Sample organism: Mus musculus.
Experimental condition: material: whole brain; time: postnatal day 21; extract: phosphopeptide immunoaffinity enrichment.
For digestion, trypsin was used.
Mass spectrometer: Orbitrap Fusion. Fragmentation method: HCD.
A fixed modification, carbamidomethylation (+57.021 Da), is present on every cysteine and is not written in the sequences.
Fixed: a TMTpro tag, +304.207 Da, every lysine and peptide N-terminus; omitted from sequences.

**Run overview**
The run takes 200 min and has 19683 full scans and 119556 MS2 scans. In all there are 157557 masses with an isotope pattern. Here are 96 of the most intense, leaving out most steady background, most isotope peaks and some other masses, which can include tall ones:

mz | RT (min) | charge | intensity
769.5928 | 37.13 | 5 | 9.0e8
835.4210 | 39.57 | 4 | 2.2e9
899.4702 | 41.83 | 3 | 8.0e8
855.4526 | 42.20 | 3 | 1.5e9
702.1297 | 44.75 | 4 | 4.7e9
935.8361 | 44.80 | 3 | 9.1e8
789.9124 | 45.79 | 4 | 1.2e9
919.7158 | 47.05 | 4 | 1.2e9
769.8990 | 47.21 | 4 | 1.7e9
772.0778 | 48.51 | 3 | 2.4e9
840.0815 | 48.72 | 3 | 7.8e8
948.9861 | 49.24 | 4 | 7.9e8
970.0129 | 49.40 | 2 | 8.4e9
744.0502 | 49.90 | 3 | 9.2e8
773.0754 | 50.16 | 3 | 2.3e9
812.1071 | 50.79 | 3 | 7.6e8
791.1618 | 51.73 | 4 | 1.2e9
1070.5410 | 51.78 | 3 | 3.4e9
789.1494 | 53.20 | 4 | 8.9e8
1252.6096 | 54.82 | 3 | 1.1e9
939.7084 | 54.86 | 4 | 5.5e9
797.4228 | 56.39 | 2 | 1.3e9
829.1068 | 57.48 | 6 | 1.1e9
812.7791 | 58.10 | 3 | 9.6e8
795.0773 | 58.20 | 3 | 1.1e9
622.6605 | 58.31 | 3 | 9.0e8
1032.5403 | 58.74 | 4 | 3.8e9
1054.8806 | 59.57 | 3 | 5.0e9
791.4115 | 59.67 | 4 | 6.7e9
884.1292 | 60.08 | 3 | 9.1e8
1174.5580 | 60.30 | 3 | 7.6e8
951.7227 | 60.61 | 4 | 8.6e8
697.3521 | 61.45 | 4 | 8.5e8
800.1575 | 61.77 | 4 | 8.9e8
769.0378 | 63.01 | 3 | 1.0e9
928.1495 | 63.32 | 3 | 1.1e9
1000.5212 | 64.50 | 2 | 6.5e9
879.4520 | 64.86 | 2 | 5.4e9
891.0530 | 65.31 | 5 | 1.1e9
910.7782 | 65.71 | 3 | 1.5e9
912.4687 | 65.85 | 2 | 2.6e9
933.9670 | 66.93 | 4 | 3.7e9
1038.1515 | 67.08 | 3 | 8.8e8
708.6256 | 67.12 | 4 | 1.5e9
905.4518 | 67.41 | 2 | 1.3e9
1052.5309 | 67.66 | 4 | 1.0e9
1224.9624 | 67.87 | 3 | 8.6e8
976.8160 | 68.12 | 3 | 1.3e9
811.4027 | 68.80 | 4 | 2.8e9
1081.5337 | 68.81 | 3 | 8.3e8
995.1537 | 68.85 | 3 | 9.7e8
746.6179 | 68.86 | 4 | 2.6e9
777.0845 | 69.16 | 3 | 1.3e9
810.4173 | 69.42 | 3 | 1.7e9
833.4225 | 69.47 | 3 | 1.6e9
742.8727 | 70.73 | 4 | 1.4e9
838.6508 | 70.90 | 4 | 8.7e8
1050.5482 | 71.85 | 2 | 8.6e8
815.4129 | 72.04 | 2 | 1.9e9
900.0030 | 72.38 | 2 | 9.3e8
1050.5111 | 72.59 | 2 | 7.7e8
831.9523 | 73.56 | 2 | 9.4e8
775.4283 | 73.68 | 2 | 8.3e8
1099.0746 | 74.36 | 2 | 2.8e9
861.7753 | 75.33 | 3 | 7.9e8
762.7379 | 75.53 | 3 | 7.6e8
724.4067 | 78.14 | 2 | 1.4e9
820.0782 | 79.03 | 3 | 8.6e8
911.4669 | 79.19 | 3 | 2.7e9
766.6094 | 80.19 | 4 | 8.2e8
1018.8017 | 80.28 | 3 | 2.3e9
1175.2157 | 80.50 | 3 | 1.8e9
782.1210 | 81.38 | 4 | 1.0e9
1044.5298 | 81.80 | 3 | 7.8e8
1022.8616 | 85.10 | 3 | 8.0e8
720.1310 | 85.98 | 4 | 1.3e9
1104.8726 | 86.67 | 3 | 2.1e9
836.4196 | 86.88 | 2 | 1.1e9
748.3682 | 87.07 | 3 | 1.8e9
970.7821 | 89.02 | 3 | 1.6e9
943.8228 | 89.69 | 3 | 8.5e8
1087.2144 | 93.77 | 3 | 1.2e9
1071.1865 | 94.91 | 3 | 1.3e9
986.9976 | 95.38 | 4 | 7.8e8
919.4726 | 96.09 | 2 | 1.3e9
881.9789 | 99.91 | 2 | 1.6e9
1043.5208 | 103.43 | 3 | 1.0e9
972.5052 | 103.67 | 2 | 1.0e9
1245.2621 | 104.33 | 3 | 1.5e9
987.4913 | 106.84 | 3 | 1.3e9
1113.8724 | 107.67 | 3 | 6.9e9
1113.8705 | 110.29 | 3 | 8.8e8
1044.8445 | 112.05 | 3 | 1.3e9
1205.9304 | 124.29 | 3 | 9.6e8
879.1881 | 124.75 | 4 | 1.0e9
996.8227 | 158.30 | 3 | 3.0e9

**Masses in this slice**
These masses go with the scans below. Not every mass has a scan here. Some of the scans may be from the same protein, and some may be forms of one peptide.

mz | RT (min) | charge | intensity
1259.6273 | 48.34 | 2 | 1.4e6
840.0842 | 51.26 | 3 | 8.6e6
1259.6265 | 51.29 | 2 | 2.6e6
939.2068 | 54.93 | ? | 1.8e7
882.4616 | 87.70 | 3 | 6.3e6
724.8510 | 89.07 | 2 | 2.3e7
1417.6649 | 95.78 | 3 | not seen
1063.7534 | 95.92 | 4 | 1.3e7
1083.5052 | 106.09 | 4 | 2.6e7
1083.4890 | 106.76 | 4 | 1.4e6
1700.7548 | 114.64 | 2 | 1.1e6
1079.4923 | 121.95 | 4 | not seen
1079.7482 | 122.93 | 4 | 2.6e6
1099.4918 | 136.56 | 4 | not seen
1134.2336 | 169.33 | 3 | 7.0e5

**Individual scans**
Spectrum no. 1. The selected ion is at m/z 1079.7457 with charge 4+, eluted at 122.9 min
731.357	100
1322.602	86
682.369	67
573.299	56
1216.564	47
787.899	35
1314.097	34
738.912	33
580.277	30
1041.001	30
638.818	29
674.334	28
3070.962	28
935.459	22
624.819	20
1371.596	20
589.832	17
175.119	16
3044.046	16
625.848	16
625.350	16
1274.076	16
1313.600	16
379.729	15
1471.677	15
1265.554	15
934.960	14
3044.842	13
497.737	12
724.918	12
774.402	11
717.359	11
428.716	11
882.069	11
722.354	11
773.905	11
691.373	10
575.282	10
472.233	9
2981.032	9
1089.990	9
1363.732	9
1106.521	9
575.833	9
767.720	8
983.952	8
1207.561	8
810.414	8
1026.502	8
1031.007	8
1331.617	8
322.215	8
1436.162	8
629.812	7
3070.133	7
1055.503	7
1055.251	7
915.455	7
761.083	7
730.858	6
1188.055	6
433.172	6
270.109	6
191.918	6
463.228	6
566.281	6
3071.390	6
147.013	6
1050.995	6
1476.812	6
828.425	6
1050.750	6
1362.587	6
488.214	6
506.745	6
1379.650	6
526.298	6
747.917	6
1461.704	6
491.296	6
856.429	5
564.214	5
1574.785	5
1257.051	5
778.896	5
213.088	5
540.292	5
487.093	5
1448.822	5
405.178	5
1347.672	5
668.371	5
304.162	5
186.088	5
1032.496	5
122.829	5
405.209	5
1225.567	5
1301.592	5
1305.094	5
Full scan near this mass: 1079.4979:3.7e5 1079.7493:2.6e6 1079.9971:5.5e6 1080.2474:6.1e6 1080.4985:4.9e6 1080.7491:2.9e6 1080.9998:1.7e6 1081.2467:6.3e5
Annotation:
175.119 → y1
186.088 → int AN
213.088 → int PN(+0.98)
270.109 → int PN(+0.98)G
304.162 → y2
322.215 → b3-H3PO4++
379.729 → b4-H3PO4++
405.209 → y3
428.716 → b4++
433.172 → int PN(+0.98)GY
463.228 → b5-H2O++
472.233 → b5++
506.745 → b6-H2O++
540.292 → b7-H3PO4++
564.214 → int PN(+0.98)GYM
573.299 → y5
580.277 → b7-H2O++
589.832 → b8-H3PO4++
625.350 → b9-H3PO4++
625.848 → b9-H3PO4++ isotope
629.812 → b8-H2O++
638.818 → b8++
674.334 → b9++
682.369 → b10-H3PO4++
722.354 → b10-H2O++
738.912 → b11-H3PO4++
778.896 → b11-H2O++
787.899 → b11++
810.414 → y8-H2O
828.425 → y8
856.429 → b4
915.455 → y9
934.960 → y18-H3PO4++
935.459 → y18-H3PO4++ isotope
983.952 → y18++
1041.001 → y20-H3PO4++
1055.251 → prec-H3PO4++++
1055.503 → prec-H3PO4++++ isotope
1089.990 → y20++
1106.521 → y21-H3PO4++
1188.055 → y22-H3PO4++
1216.564 → y23-H3PO4++
1257.051 → y23-NH3++
1265.554 → y23++
1274.076 → y24-H3PO4++
1322.602 → y25-H3PO4++
1347.672 → b9
1362.587 → y25-H2O++
1363.732 → b10-H3PO4
1371.596 → y25++
1436.162 → y27-H3PO4++
1461.704 → b10
1471.677 → y15-H3PO4
1476.812 → b11-H3PO4
1574.785 → b11
Hits: {"RLS(+79.97)DSSFVANLPN(+0.98)GYMPDLQRPES(+79.97)SSSSPASPATER": "highly likely"}
Protein: Synapsin-3 (Syn3, Q8JZP2)

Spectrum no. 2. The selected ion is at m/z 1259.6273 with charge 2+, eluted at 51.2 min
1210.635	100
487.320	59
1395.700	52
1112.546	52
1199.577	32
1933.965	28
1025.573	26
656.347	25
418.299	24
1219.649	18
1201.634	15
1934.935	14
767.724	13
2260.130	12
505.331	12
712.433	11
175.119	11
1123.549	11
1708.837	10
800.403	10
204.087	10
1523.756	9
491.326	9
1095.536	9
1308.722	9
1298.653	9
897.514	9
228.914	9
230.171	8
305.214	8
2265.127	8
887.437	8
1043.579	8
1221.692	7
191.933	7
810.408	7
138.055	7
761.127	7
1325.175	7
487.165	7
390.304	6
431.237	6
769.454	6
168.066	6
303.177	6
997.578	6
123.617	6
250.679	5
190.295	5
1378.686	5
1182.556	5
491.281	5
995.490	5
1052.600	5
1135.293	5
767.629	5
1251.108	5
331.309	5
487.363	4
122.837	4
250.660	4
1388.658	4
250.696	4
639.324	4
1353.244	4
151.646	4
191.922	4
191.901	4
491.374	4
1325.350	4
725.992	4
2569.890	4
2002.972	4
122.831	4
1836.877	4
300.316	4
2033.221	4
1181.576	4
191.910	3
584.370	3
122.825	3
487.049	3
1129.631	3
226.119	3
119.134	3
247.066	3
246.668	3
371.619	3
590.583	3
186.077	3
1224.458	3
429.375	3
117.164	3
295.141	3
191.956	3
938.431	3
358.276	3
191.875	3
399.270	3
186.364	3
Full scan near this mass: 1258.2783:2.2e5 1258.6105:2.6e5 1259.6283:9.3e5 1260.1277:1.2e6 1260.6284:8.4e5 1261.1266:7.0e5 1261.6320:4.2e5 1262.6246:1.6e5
Annotation:
175.119 → y1
226.119 → int PQ
303.177 → y2
305.214 → intact tag
390.304 → a1
418.299 → b1
431.237 → y3
487.320 → b2-H3PO4
584.370 → b3-H3PO4
639.324 → y5-NH3
656.347 → y5
712.433 → b4-H3PO4
769.454 → b5-H3PO4
800.403 → y7
810.408 → b4
887.437 → y8
897.514 → b6-H3PO4
995.490 → b6
1025.573 → b7-H3PO4
1112.546 → y10
1123.549 → b7
1181.576 → y11-H2O
1182.556 → y11-NH3
1199.577 → y11
1210.635 → prec-H3PO4++
1221.692 → b9-H3PO4
1251.108 → prec-NH3++
1298.653 → y12
1308.722 → b10-H3PO4
1378.686 → y13-NH3
1395.700 → y13
1523.756 → y14
1708.837 → y16
1933.965 → y18
2002.972 → y19-H3PO4
Hits: {"LS(+79.97)PQGQQPVSPQSGSPQQQR": "almost certain"}
Protein: Synapsin-3 (Syn3, Q8JZP2)

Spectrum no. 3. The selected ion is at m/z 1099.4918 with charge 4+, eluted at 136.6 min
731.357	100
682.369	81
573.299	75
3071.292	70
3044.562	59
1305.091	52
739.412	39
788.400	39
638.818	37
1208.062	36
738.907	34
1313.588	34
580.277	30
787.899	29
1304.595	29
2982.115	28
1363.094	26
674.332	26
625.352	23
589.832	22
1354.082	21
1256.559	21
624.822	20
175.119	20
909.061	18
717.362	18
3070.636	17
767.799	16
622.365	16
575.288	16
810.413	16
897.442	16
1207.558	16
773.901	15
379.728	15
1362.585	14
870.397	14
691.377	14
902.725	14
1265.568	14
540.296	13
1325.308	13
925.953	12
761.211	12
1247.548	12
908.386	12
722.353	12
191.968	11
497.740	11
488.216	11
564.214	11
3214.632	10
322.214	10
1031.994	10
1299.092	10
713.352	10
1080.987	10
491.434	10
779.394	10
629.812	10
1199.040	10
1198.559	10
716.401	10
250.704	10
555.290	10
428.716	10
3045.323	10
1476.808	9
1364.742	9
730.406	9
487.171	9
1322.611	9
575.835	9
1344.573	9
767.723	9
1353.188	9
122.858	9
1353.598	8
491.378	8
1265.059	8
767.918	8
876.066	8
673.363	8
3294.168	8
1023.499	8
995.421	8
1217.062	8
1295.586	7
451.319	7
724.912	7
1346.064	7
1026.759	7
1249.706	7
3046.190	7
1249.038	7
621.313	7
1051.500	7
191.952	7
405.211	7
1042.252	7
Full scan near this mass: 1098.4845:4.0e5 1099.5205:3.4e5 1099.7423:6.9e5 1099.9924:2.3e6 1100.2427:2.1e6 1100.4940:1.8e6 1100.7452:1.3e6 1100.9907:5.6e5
Relative to scan 1, this peptide measures about 78.98 Da heavier. Recurring here: that scan's b4++, b8++, b9++, b11++, y1, y3 and y5.
Annotation:
175.119 → y1
322.214 → b3-H3PO4++
379.728 → b4-H3PO4++
405.211 → y3
428.716 → b4++
540.296 → b7-H3PO4++
555.290 → y5-H2O
573.299 → y5
580.277 → b7-H2O++
589.832 → b8-H3PO4++
625.352 → b9-H3PO4++
629.812 → b8-H2O++
638.818 → b8++
674.332 → b9++
682.369 → b10-H3PO4++
713.352 → y7-H3PO4
722.353 → b10-H2O++
731.357 → b10++
738.907 → b11-H3PO4++
739.412 → b11-H3PO4++ isotope
787.899 → b11++
788.400 → b11++ isotope
810.413 → y8-H3PO4
897.442 → y9-H3PO4
908.386 → y8
995.421 → y9
1080.987 → y20-H2O++
1476.808 → b11-H3PO4
Hits: {"RLS(+79.97)DSSFVANLPNGY(+79.97)MPDLQRPESSSSSPAS(+79.97)PATER": "about even", "RLS(+79.97)DSSFVANLPNGYMPDLQRPESSSSS(+79.97)PAS(+79.97)PATER": "less likely"}
Too few site-determining ions to place the modification firmly.
Protein: Synapsin-3 (Syn3, Q8JZP2)

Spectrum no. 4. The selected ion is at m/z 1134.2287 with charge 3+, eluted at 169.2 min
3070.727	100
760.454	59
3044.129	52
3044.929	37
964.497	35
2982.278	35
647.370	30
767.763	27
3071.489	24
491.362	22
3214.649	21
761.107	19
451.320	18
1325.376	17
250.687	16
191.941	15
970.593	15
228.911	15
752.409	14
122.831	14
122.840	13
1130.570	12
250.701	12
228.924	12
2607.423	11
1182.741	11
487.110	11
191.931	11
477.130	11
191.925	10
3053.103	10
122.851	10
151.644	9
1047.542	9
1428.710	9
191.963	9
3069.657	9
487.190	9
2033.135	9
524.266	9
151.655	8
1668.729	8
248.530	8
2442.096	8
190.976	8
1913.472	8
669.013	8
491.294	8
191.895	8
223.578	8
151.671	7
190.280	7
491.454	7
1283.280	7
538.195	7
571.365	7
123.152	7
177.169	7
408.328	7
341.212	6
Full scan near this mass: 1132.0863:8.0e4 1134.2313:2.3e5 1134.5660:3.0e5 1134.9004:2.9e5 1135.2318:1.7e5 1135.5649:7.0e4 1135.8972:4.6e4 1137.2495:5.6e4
Annotation:
451.320 → y1
524.266 → y7-H3PO4++
647.370 → b3
752.409 → y4
760.454 → b4
964.497 → y6
970.593 → b6
1047.542 → y7-H3PO4
1182.741 → b8
Hits: {"ENVIPLLVTS(+79.97)NSDQFLTT(+79.97)PDGDEK": "less likely", "ENVIPLLVTSNSDQFLT(+79.97)T(+79.97)PDGDEK": "less likely", "ENVIPLLVTSNS(+79.97)DQFLTT(+79.97)PDGDEK": "less likely", "ENVIPLLVT(+79.97)SNSDQFLTT(+79.97)PDGDEK": "less likely"}
Too few site-determining ions to place the modification firmly.
Protein: Transmembrane anterior posterior transformation protein 1 (Tapt1, Q4VBD2), if the peptide is right

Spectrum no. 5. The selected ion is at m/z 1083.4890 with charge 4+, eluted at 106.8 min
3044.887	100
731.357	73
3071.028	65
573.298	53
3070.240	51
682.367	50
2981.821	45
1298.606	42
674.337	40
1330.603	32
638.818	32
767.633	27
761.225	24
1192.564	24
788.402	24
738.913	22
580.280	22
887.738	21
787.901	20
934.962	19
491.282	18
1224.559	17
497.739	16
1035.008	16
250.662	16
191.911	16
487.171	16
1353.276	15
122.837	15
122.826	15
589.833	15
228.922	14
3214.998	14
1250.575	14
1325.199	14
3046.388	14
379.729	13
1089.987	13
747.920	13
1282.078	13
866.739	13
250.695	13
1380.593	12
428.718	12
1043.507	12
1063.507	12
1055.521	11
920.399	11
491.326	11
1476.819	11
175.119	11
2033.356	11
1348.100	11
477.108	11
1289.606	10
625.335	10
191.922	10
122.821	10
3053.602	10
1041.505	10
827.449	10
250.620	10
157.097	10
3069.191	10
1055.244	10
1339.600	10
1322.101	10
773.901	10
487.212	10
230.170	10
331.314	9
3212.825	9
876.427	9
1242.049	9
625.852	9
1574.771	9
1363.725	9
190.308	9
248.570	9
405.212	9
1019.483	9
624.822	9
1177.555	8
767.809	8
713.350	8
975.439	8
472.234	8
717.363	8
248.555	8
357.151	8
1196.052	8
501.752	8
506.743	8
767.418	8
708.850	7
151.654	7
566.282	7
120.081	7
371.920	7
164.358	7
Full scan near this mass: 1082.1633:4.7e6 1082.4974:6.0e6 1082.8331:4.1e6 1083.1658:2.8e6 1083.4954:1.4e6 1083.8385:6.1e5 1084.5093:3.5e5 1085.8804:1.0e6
Relative to scan 1, this peptide measures about 14.97 Da heavier. The peaks in common include scan 1's b5++, b8++, b9++, b11++, y1, y3, y5 and y20++.
Annotation:
120.081 → imm. F
175.119 → y1
379.729 → b4-H3PO4++
405.212 → y3
428.718 → b4++
472.234 → b5++
506.743 → b6-H2O++
573.298 → y5
580.280 → b7-H2O++
589.833 → b8-H3PO4++
638.818 → b8++
674.337 → b9++
682.367 → b10-H3PO4++
713.350 → y7-H3PO4
731.357 → b10++
738.913 → b11-H3PO4++
787.901 → b11++
788.402 → b11++ isotope
934.962 → y18-H3PO4++
975.439 → y18-NH3++
1089.987 → y20++
1177.555 → b7
1196.052 → y22-H3PO4++
1224.559 → y23-H3PO4++
1363.725 → b10-H3PO4
1476.819 → b11-H3PO4
Hits: {"RLS(+79.97)DSSFVANLPNGYM(+15.99)PDLQRPESSSSSPAS(+79.97)PATER": "more likely than not"}
Protein: Synapsin-3 (Syn3, Q8JZP2), if the peptide is right

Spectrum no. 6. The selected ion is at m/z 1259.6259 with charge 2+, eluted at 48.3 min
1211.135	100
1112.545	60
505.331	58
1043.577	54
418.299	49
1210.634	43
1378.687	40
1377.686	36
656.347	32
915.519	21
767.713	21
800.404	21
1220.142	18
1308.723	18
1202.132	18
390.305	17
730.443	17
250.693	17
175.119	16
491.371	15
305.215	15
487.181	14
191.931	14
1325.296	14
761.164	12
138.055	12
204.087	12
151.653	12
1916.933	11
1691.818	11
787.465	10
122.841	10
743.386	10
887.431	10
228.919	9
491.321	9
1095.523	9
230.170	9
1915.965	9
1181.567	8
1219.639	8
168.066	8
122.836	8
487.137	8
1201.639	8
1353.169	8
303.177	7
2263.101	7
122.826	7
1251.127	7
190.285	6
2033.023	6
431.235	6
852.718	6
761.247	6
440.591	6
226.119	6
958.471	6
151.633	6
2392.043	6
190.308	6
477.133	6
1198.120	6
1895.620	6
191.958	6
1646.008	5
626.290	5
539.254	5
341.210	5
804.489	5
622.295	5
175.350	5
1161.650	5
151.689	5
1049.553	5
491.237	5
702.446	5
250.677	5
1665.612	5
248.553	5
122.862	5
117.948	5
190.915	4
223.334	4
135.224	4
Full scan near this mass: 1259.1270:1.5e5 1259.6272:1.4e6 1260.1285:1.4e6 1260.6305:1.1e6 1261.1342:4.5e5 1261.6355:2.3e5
Same precursor as scan 2, but 3 min earlier. A modification may sit on another residue here, which would move the fragments between the two sites. Recurring here: that scan's b1, y1, y2, y3, y5, y7, y8 and y10.
Annotation:
175.119 → y1
226.119 → int PQ
303.177 → y2
305.215 → intact tag
390.305 → a1
418.299 → b1
431.235 → y3
505.331 → b2
539.254 → int PQGQQ
656.347 → y5
702.446 → a4
730.443 → b4
743.386 → y6
787.465 → b5
800.404 → y7
887.431 → y8
915.519 → b6
958.471 → y18-H3PO4++
1043.577 → b7
1095.523 → y10-NH3
1112.545 → y10
1181.567 → y11-H3PO4
1210.634 → prec-H3PO4++
1211.135 → prec-H3PO4++ isotope
1308.723 → b10-H3PO4
1377.686 → y13-H3PO4
1378.687 → y13-H3PO4 isotope
Hits: {"LSPQGQQPVS(+79.97)PQSGSPQQQR": "almost certain"}
Protein: Synapsin-3 (Syn3, Q8JZP2)

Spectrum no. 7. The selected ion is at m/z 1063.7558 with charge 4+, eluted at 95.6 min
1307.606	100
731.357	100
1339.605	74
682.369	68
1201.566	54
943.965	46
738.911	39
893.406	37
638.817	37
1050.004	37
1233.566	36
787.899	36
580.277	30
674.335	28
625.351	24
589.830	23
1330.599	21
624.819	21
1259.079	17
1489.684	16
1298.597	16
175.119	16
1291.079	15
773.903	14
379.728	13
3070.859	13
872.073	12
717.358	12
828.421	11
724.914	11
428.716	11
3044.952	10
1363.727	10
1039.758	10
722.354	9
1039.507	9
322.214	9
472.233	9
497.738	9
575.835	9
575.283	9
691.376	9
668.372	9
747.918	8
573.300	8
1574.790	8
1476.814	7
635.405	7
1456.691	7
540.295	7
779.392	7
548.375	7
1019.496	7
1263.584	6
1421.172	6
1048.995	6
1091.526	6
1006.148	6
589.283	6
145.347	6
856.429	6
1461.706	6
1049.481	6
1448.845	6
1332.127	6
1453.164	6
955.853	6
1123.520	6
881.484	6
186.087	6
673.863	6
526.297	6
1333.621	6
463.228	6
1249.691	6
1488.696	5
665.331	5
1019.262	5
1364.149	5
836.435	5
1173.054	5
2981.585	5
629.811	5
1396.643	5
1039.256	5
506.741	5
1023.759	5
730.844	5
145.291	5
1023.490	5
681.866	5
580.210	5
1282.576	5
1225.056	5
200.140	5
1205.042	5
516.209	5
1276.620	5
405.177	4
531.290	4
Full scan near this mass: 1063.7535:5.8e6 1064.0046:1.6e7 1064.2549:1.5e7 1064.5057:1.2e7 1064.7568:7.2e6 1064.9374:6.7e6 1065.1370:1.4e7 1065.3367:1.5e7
Against scan 1, this peptide measures about 63.96 Da lighter. Recurring here: that scan's b8++, b9++, b10, b11, b11++, y1, y5 and y8. Shifted by that mass, divided by the ion's charge: that scan's y23++ to 1233.566, y25++ to 1339.605.
Annotation:
175.119 → y1
186.087 → int AN
322.214 → b3-H3PO4++
379.728 → b4-H3PO4++
428.716 → b4++
463.228 → b5-H2O++
472.233 → b5++
506.741 → b6-H2O++
540.295 → b7-H3PO4++
573.300 → y5
580.210 → int PN(+0.98)GYM(+15.99)
580.277 → b7-H2O++
589.283 → b7++
589.830 → b8-H3PO4++
625.351 → b9-H3PO4++
629.811 → b8-H2O++
638.817 → b8++
665.331 → b9-H2O++
674.335 → b9++
682.369 → b10-H3PO4++
722.354 → b10-H2O++
738.911 → b11-H3PO4++
779.392 → b11-NH3++
787.899 → b11++
828.421 → y8
856.429 → b4
893.406 → y25+++
943.965 → y18++
1039.256 → prec-H3PO4++++
1039.507 → prec-H3PO4++++ isotope
1039.758 → prec-H3PO4++++ 2nd isotope
1050.004 → y20++
1091.526 → y21-CH4SO++
1123.520 → y21++
1201.566 → y23-CH4SO++
1225.056 → y23-NH3++
1233.566 → y23++
1249.691 → b9-H3PO4
1259.079 → y24-CH4SO++
1263.584 → y13
1276.620 → b8
1282.576 → y24-NH3++
1291.079 → y24++
1307.606 → y25-CH4SO++
1330.599 → y25-H2O++
1339.605 → y25++
1363.727 → b10-H3PO4
1421.172 → y27-CH4SO++
1453.164 → y27++
1456.691 → y28-CH4SO++
1461.706 → b10
1476.814 → b11-H3PO4
1488.696 → y28++
1489.684 → y15
1574.790 → b11
Hits: {"RLS(+79.97)DSSFVANLPN(+0.98)GYM(+15.99)PDLQRPESSSSSPASPATER": "highly likely"}
Protein: Synapsin-3 (Syn3, Q8JZP2)

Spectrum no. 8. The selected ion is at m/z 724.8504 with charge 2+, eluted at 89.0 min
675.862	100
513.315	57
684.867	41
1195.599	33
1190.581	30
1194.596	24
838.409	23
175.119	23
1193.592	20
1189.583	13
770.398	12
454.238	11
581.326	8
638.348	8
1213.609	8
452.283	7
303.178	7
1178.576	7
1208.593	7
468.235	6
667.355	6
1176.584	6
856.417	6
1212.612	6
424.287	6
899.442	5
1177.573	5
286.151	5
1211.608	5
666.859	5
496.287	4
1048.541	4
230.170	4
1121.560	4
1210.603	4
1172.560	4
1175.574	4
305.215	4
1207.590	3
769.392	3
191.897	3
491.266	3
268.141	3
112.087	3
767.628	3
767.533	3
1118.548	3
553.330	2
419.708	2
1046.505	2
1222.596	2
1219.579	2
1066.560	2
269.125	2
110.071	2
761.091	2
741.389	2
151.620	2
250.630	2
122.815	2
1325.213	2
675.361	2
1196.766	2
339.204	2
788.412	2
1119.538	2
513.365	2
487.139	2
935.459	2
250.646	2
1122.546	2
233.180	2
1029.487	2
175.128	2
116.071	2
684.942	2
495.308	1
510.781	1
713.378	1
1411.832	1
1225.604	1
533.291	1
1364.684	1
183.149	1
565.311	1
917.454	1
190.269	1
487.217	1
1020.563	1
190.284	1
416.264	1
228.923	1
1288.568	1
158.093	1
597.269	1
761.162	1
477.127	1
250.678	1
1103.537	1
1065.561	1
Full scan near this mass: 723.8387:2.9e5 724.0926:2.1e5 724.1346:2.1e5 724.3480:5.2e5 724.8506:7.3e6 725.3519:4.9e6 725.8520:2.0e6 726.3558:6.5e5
Annotation:
112.087 → imm. R-NH3
158.093 → y1-NH3
175.119 → y1
286.151 → y2-NH3
303.178 → y2
305.215 → intact tag
339.204 → int PLQ
416.264 → y3
424.287 → a1
452.283 → b1
495.308 → y4-H2O
496.287 → y4-NH3
513.315 → y4
553.330 → a2
581.326 → b2
638.348 → b3
675.862 → prec-H3PO4++
713.378 → y6-H3PO4
741.389 → a4
769.392 → b4
770.398 → y7-H3PO4
838.409 → b5-H3PO4
899.442 → y8-H3PO4
935.459 → b6-H3PO4
1048.541 → b7-H3PO4
Hits: {"FEGMS(+79.97)PLQR": "almost certain"}
Protein: BolA-like protein 1 (Bola1, Q9D8S9)

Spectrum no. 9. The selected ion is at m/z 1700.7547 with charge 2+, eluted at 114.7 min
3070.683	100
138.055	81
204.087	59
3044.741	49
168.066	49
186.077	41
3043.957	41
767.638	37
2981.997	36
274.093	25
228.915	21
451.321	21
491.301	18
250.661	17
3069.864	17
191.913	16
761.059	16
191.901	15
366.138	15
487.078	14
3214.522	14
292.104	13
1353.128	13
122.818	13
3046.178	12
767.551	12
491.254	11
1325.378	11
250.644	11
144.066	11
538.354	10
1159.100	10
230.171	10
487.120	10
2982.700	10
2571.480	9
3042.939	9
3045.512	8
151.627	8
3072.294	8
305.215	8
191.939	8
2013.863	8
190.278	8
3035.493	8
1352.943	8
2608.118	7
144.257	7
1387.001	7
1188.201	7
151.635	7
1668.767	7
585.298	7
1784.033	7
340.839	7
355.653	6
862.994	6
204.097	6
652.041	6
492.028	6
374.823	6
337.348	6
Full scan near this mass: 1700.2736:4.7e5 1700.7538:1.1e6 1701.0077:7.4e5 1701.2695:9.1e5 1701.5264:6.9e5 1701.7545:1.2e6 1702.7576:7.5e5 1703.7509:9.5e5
Annotation: none
Hits: not identified

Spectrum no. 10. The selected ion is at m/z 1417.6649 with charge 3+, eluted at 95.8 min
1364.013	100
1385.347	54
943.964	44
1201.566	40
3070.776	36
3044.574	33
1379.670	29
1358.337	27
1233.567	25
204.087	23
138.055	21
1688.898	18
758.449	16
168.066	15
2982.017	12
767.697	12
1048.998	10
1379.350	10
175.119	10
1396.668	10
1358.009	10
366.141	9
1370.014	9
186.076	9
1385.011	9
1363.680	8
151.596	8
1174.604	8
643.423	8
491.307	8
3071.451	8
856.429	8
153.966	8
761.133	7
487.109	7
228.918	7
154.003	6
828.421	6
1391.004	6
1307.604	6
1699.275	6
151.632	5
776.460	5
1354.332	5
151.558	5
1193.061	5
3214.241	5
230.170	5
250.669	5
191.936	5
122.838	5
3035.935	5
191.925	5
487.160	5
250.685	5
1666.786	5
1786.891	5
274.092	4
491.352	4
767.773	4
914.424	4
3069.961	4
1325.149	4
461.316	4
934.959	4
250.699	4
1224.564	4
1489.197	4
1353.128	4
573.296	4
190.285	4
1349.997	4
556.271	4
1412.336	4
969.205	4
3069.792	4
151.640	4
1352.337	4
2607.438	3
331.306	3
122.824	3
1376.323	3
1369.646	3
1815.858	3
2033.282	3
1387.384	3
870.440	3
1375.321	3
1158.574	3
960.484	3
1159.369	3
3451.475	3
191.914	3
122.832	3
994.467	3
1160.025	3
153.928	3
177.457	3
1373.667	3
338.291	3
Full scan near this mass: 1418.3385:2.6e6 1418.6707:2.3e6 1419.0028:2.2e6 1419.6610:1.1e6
Annotation:
175.119 → y1
461.316 → b1
556.271 → y5-NH3
573.296 → y5
643.423 → b3-H3PO4
758.449 → b4-H3PO4
828.421 → y8
856.429 → b4
934.959 → y18-H2O++
943.964 → y18++
1201.566 → y23-CH4SO++
1224.564 → y23-H2O++
1233.567 → y23++
1385.011 → prec-H3PO4+++
Hits: {"RLS(+79.97)DSSFVANLPNGYM(+15.99)PDLQRPESSSSSPASPATER": "less likely", "RLSDSSFVANLPNGYM(+15.99)PDLQRPESSSSS(+79.97)PASPATER": "less likely", "RLSDS(+79.97)SFVANLPNGYM(+15.99)PDLQRPESSSSSPASPATER": "less likely", "RLSDSS(+79.97)FVANLPNGYM(+15.99)PDLQRPESSSSSPASPATER": "less likely"}
Too few site-determining ions to place the modification firmly.
Protein: Synapsin-3 (Syn3, Q8JZP2), if the peptide is right

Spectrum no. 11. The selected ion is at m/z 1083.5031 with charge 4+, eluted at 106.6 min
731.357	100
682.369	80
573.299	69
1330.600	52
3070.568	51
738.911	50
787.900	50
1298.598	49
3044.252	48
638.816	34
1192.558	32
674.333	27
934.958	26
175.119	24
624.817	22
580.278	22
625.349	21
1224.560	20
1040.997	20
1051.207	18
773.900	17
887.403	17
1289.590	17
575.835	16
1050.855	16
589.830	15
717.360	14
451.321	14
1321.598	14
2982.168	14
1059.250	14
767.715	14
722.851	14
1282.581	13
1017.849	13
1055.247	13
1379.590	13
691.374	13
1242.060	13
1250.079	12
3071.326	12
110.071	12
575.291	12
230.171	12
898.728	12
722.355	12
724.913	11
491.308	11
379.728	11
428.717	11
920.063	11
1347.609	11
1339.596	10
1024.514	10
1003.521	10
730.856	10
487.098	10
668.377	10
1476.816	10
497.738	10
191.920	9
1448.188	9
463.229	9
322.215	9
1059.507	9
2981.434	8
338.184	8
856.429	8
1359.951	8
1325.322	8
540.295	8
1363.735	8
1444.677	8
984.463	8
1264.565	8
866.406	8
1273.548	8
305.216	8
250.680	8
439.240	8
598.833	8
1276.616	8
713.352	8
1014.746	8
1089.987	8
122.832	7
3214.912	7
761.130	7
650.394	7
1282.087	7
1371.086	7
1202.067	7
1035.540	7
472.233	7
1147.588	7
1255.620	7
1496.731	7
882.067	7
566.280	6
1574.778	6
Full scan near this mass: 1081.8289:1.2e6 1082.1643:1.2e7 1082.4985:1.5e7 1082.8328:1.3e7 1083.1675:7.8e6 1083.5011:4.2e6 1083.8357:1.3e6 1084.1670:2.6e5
Relative to scan 7, the neutral mass is about 78.99 Da heavier. The peaks in common include scan 7's b5++, b8, b8++, b9++, b11, b11++, y1 and y5.
Annotation:
175.119 → y1
305.216 → intact tag
322.215 → b3-H3PO4++
379.728 → b4-H3PO4++
428.717 → b4++
463.229 → b5-H2O++
472.233 → b5++
540.295 → b7-H3PO4++
573.299 → y5
580.278 → b7-H2O++
589.830 → b8-H3PO4++
625.349 → b9-H3PO4++
638.816 → b8++
674.333 → b9++
682.369 → b10-H3PO4++
713.352 → y7-H3PO4
722.355 → b10-H2O++
722.851 → b10-H2O++ isotope
731.357 → b10++
738.911 → b11-H3PO4++
787.900 → b11++
856.429 → b4
934.958 → y18-H3PO4++
1040.997 → y20-H3PO4++
1089.987 → y20++
1224.560 → y23-H3PO4++
1273.548 → y23++
1276.616 → b8
1363.735 → b10-H3PO4
1444.677 → b10-NH3
1476.816 → b11-H3PO4
1574.778 → b11
Hits: {"RLS(+79.97)DSSFVANLPNGYM(+15.99)PDLQRPESSSSSPAS(+79.97)PATER": "highly likely"}
Protein: Synapsin-3 (Syn3, Q8JZP2)

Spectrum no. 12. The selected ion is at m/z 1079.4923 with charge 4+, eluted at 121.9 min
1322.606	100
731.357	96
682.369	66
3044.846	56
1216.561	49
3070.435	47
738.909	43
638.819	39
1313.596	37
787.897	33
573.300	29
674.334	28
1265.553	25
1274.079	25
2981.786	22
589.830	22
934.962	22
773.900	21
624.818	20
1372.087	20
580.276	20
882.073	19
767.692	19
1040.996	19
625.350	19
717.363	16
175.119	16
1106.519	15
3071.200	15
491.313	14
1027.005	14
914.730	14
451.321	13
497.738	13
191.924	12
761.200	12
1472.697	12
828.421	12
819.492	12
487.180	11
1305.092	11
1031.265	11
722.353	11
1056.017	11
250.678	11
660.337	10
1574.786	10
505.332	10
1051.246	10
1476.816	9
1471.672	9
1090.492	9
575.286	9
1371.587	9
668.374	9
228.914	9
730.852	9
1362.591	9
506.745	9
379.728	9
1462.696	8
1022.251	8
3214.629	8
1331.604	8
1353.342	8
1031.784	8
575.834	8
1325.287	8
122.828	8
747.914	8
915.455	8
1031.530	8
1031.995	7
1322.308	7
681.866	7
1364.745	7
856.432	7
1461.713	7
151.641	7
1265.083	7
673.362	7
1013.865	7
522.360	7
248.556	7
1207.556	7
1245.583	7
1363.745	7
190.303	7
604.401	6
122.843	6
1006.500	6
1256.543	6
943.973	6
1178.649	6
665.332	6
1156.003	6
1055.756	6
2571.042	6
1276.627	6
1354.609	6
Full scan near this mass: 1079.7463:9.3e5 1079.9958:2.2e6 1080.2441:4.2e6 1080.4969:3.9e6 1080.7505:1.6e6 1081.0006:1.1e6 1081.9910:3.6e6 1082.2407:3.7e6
Annotation:
175.119 → y1
379.728 → b4-H3PO4++
506.745 → b6-H2O++
573.300 → y5
580.276 → b7-H2O++
589.830 → b8-H3PO4++
625.350 → b9-H3PO4++
638.819 → b8++
660.337 → y6
665.332 → b9-H2O++
674.334 → b9++
682.369 → b10-H3PO4++
722.353 → b10-H2O++
731.357 → y7
738.909 → b11-H3PO4++
787.897 → b11++
828.421 → y8
856.432 → b4
915.455 → y9
934.962 → y18-H3PO4++
1040.996 → y20-H3PO4++
1106.519 → y21-H3PO4++
1178.649 → b8-H3PO4
1216.561 → y23-H3PO4++
1245.583 → y13-H3PO4
1256.543 → y23-H2O++
1265.553 → y23++
1276.627 → b8
1362.591 → y25-NH3++
1363.745 → b10-H3PO4
1364.745 → b10-H3PO4 isotope
1461.713 → b10
1471.672 → y15-H3PO4
1476.816 → b11-H3PO4
1574.786 → b11
Hits: {"RLS(+79.97)DSSFVANLPNGYMPDLQRPESSSS(+79.97)SPASPATER": "less likely", "RLS(+79.97)DSSFVANLPNGYMPDLQRPESS(+79.97)SSSPASPATER": "less likely", "RLS(+79.97)DSSFVANLPNGYMPDLQRPESSS(+79.97)SSPASPATER": "less likely", "RLS(+79.97)DSSFVANLPNGYMPDLQRPES(+79.97)SSSSPASPATER": "less likely"}
Too few site-determining ions to place the modification firmly.
Protein: Synapsin-3 (Syn3, Q8JZP2), if the peptide is right

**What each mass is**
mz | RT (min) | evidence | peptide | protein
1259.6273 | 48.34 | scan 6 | LSPQGQQPVS(+79.97)PQSGSPQQQR | Syn3
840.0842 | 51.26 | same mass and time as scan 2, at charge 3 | LS(+79.97)PQGQQPVSPQSGSPQQQR | Syn3
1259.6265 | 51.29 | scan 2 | LS(+79.97)PQGQQPVSPQSGSPQQQR | Syn3
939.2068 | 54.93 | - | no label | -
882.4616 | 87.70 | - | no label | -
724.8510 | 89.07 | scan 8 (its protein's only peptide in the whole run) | FEGMS(+79.97)PLQR | Bola1 (rests on one peptide)
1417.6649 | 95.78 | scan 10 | RLS(+79.97)DSSFVANLPNGYM(+15.99)PDLQRPESSSSSPASPATER (only a guess) | Syn3, if the peptide is right
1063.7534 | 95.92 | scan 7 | RLS(+79.97)DSSFVANLPN(+0.98)GYM(+15.99)PDLQRPESSSSSPASPATER | Syn3
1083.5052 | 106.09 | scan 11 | RLS(+79.97)DSSFVANLPNGYM(+15.99)PDLQRPESSSSSPAS(+79.97)PATER | Syn3
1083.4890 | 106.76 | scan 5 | RLS(+79.97)DSSFVANLPNGYM(+15.99)PDLQRPESSSSSPAS(+79.97)PATER (uncertain) | Syn3, if the peptide is right
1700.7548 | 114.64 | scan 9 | no label | -
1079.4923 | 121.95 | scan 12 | RLS(+79.97)DSSFVANLPNGYMPDLQRPESSSS(+79.97)SPASPATER (only a guess) | Syn3, if the peptide is right
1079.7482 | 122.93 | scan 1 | RLS(+79.97)DSSFVANLPN(+0.98)GYMPDLQRPES(+79.97)SSSSPASPATER | Syn3
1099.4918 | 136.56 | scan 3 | RLS(+79.97)DSSFVANLPNGY(+79.97)MPDLQRPESSSSSPAS(+79.97)PATER (site uncertain) | Syn3
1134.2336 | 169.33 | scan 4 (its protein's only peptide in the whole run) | ENVIPLLVTS(+79.97)NSDQFLTT(+79.97)PDGDEK (only a guess) | Tapt1, if the peptide is right (rests on one peptide)

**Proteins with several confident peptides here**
- Scans 1, 2, 3, 6, 7 and 11: 2 peptides of Synapsin-3 (Syn3, Q8JZP2). These scans cover residues 7-42 and 460-479 of its 579 residues. Scans 5, 10 and 12 may belong here too.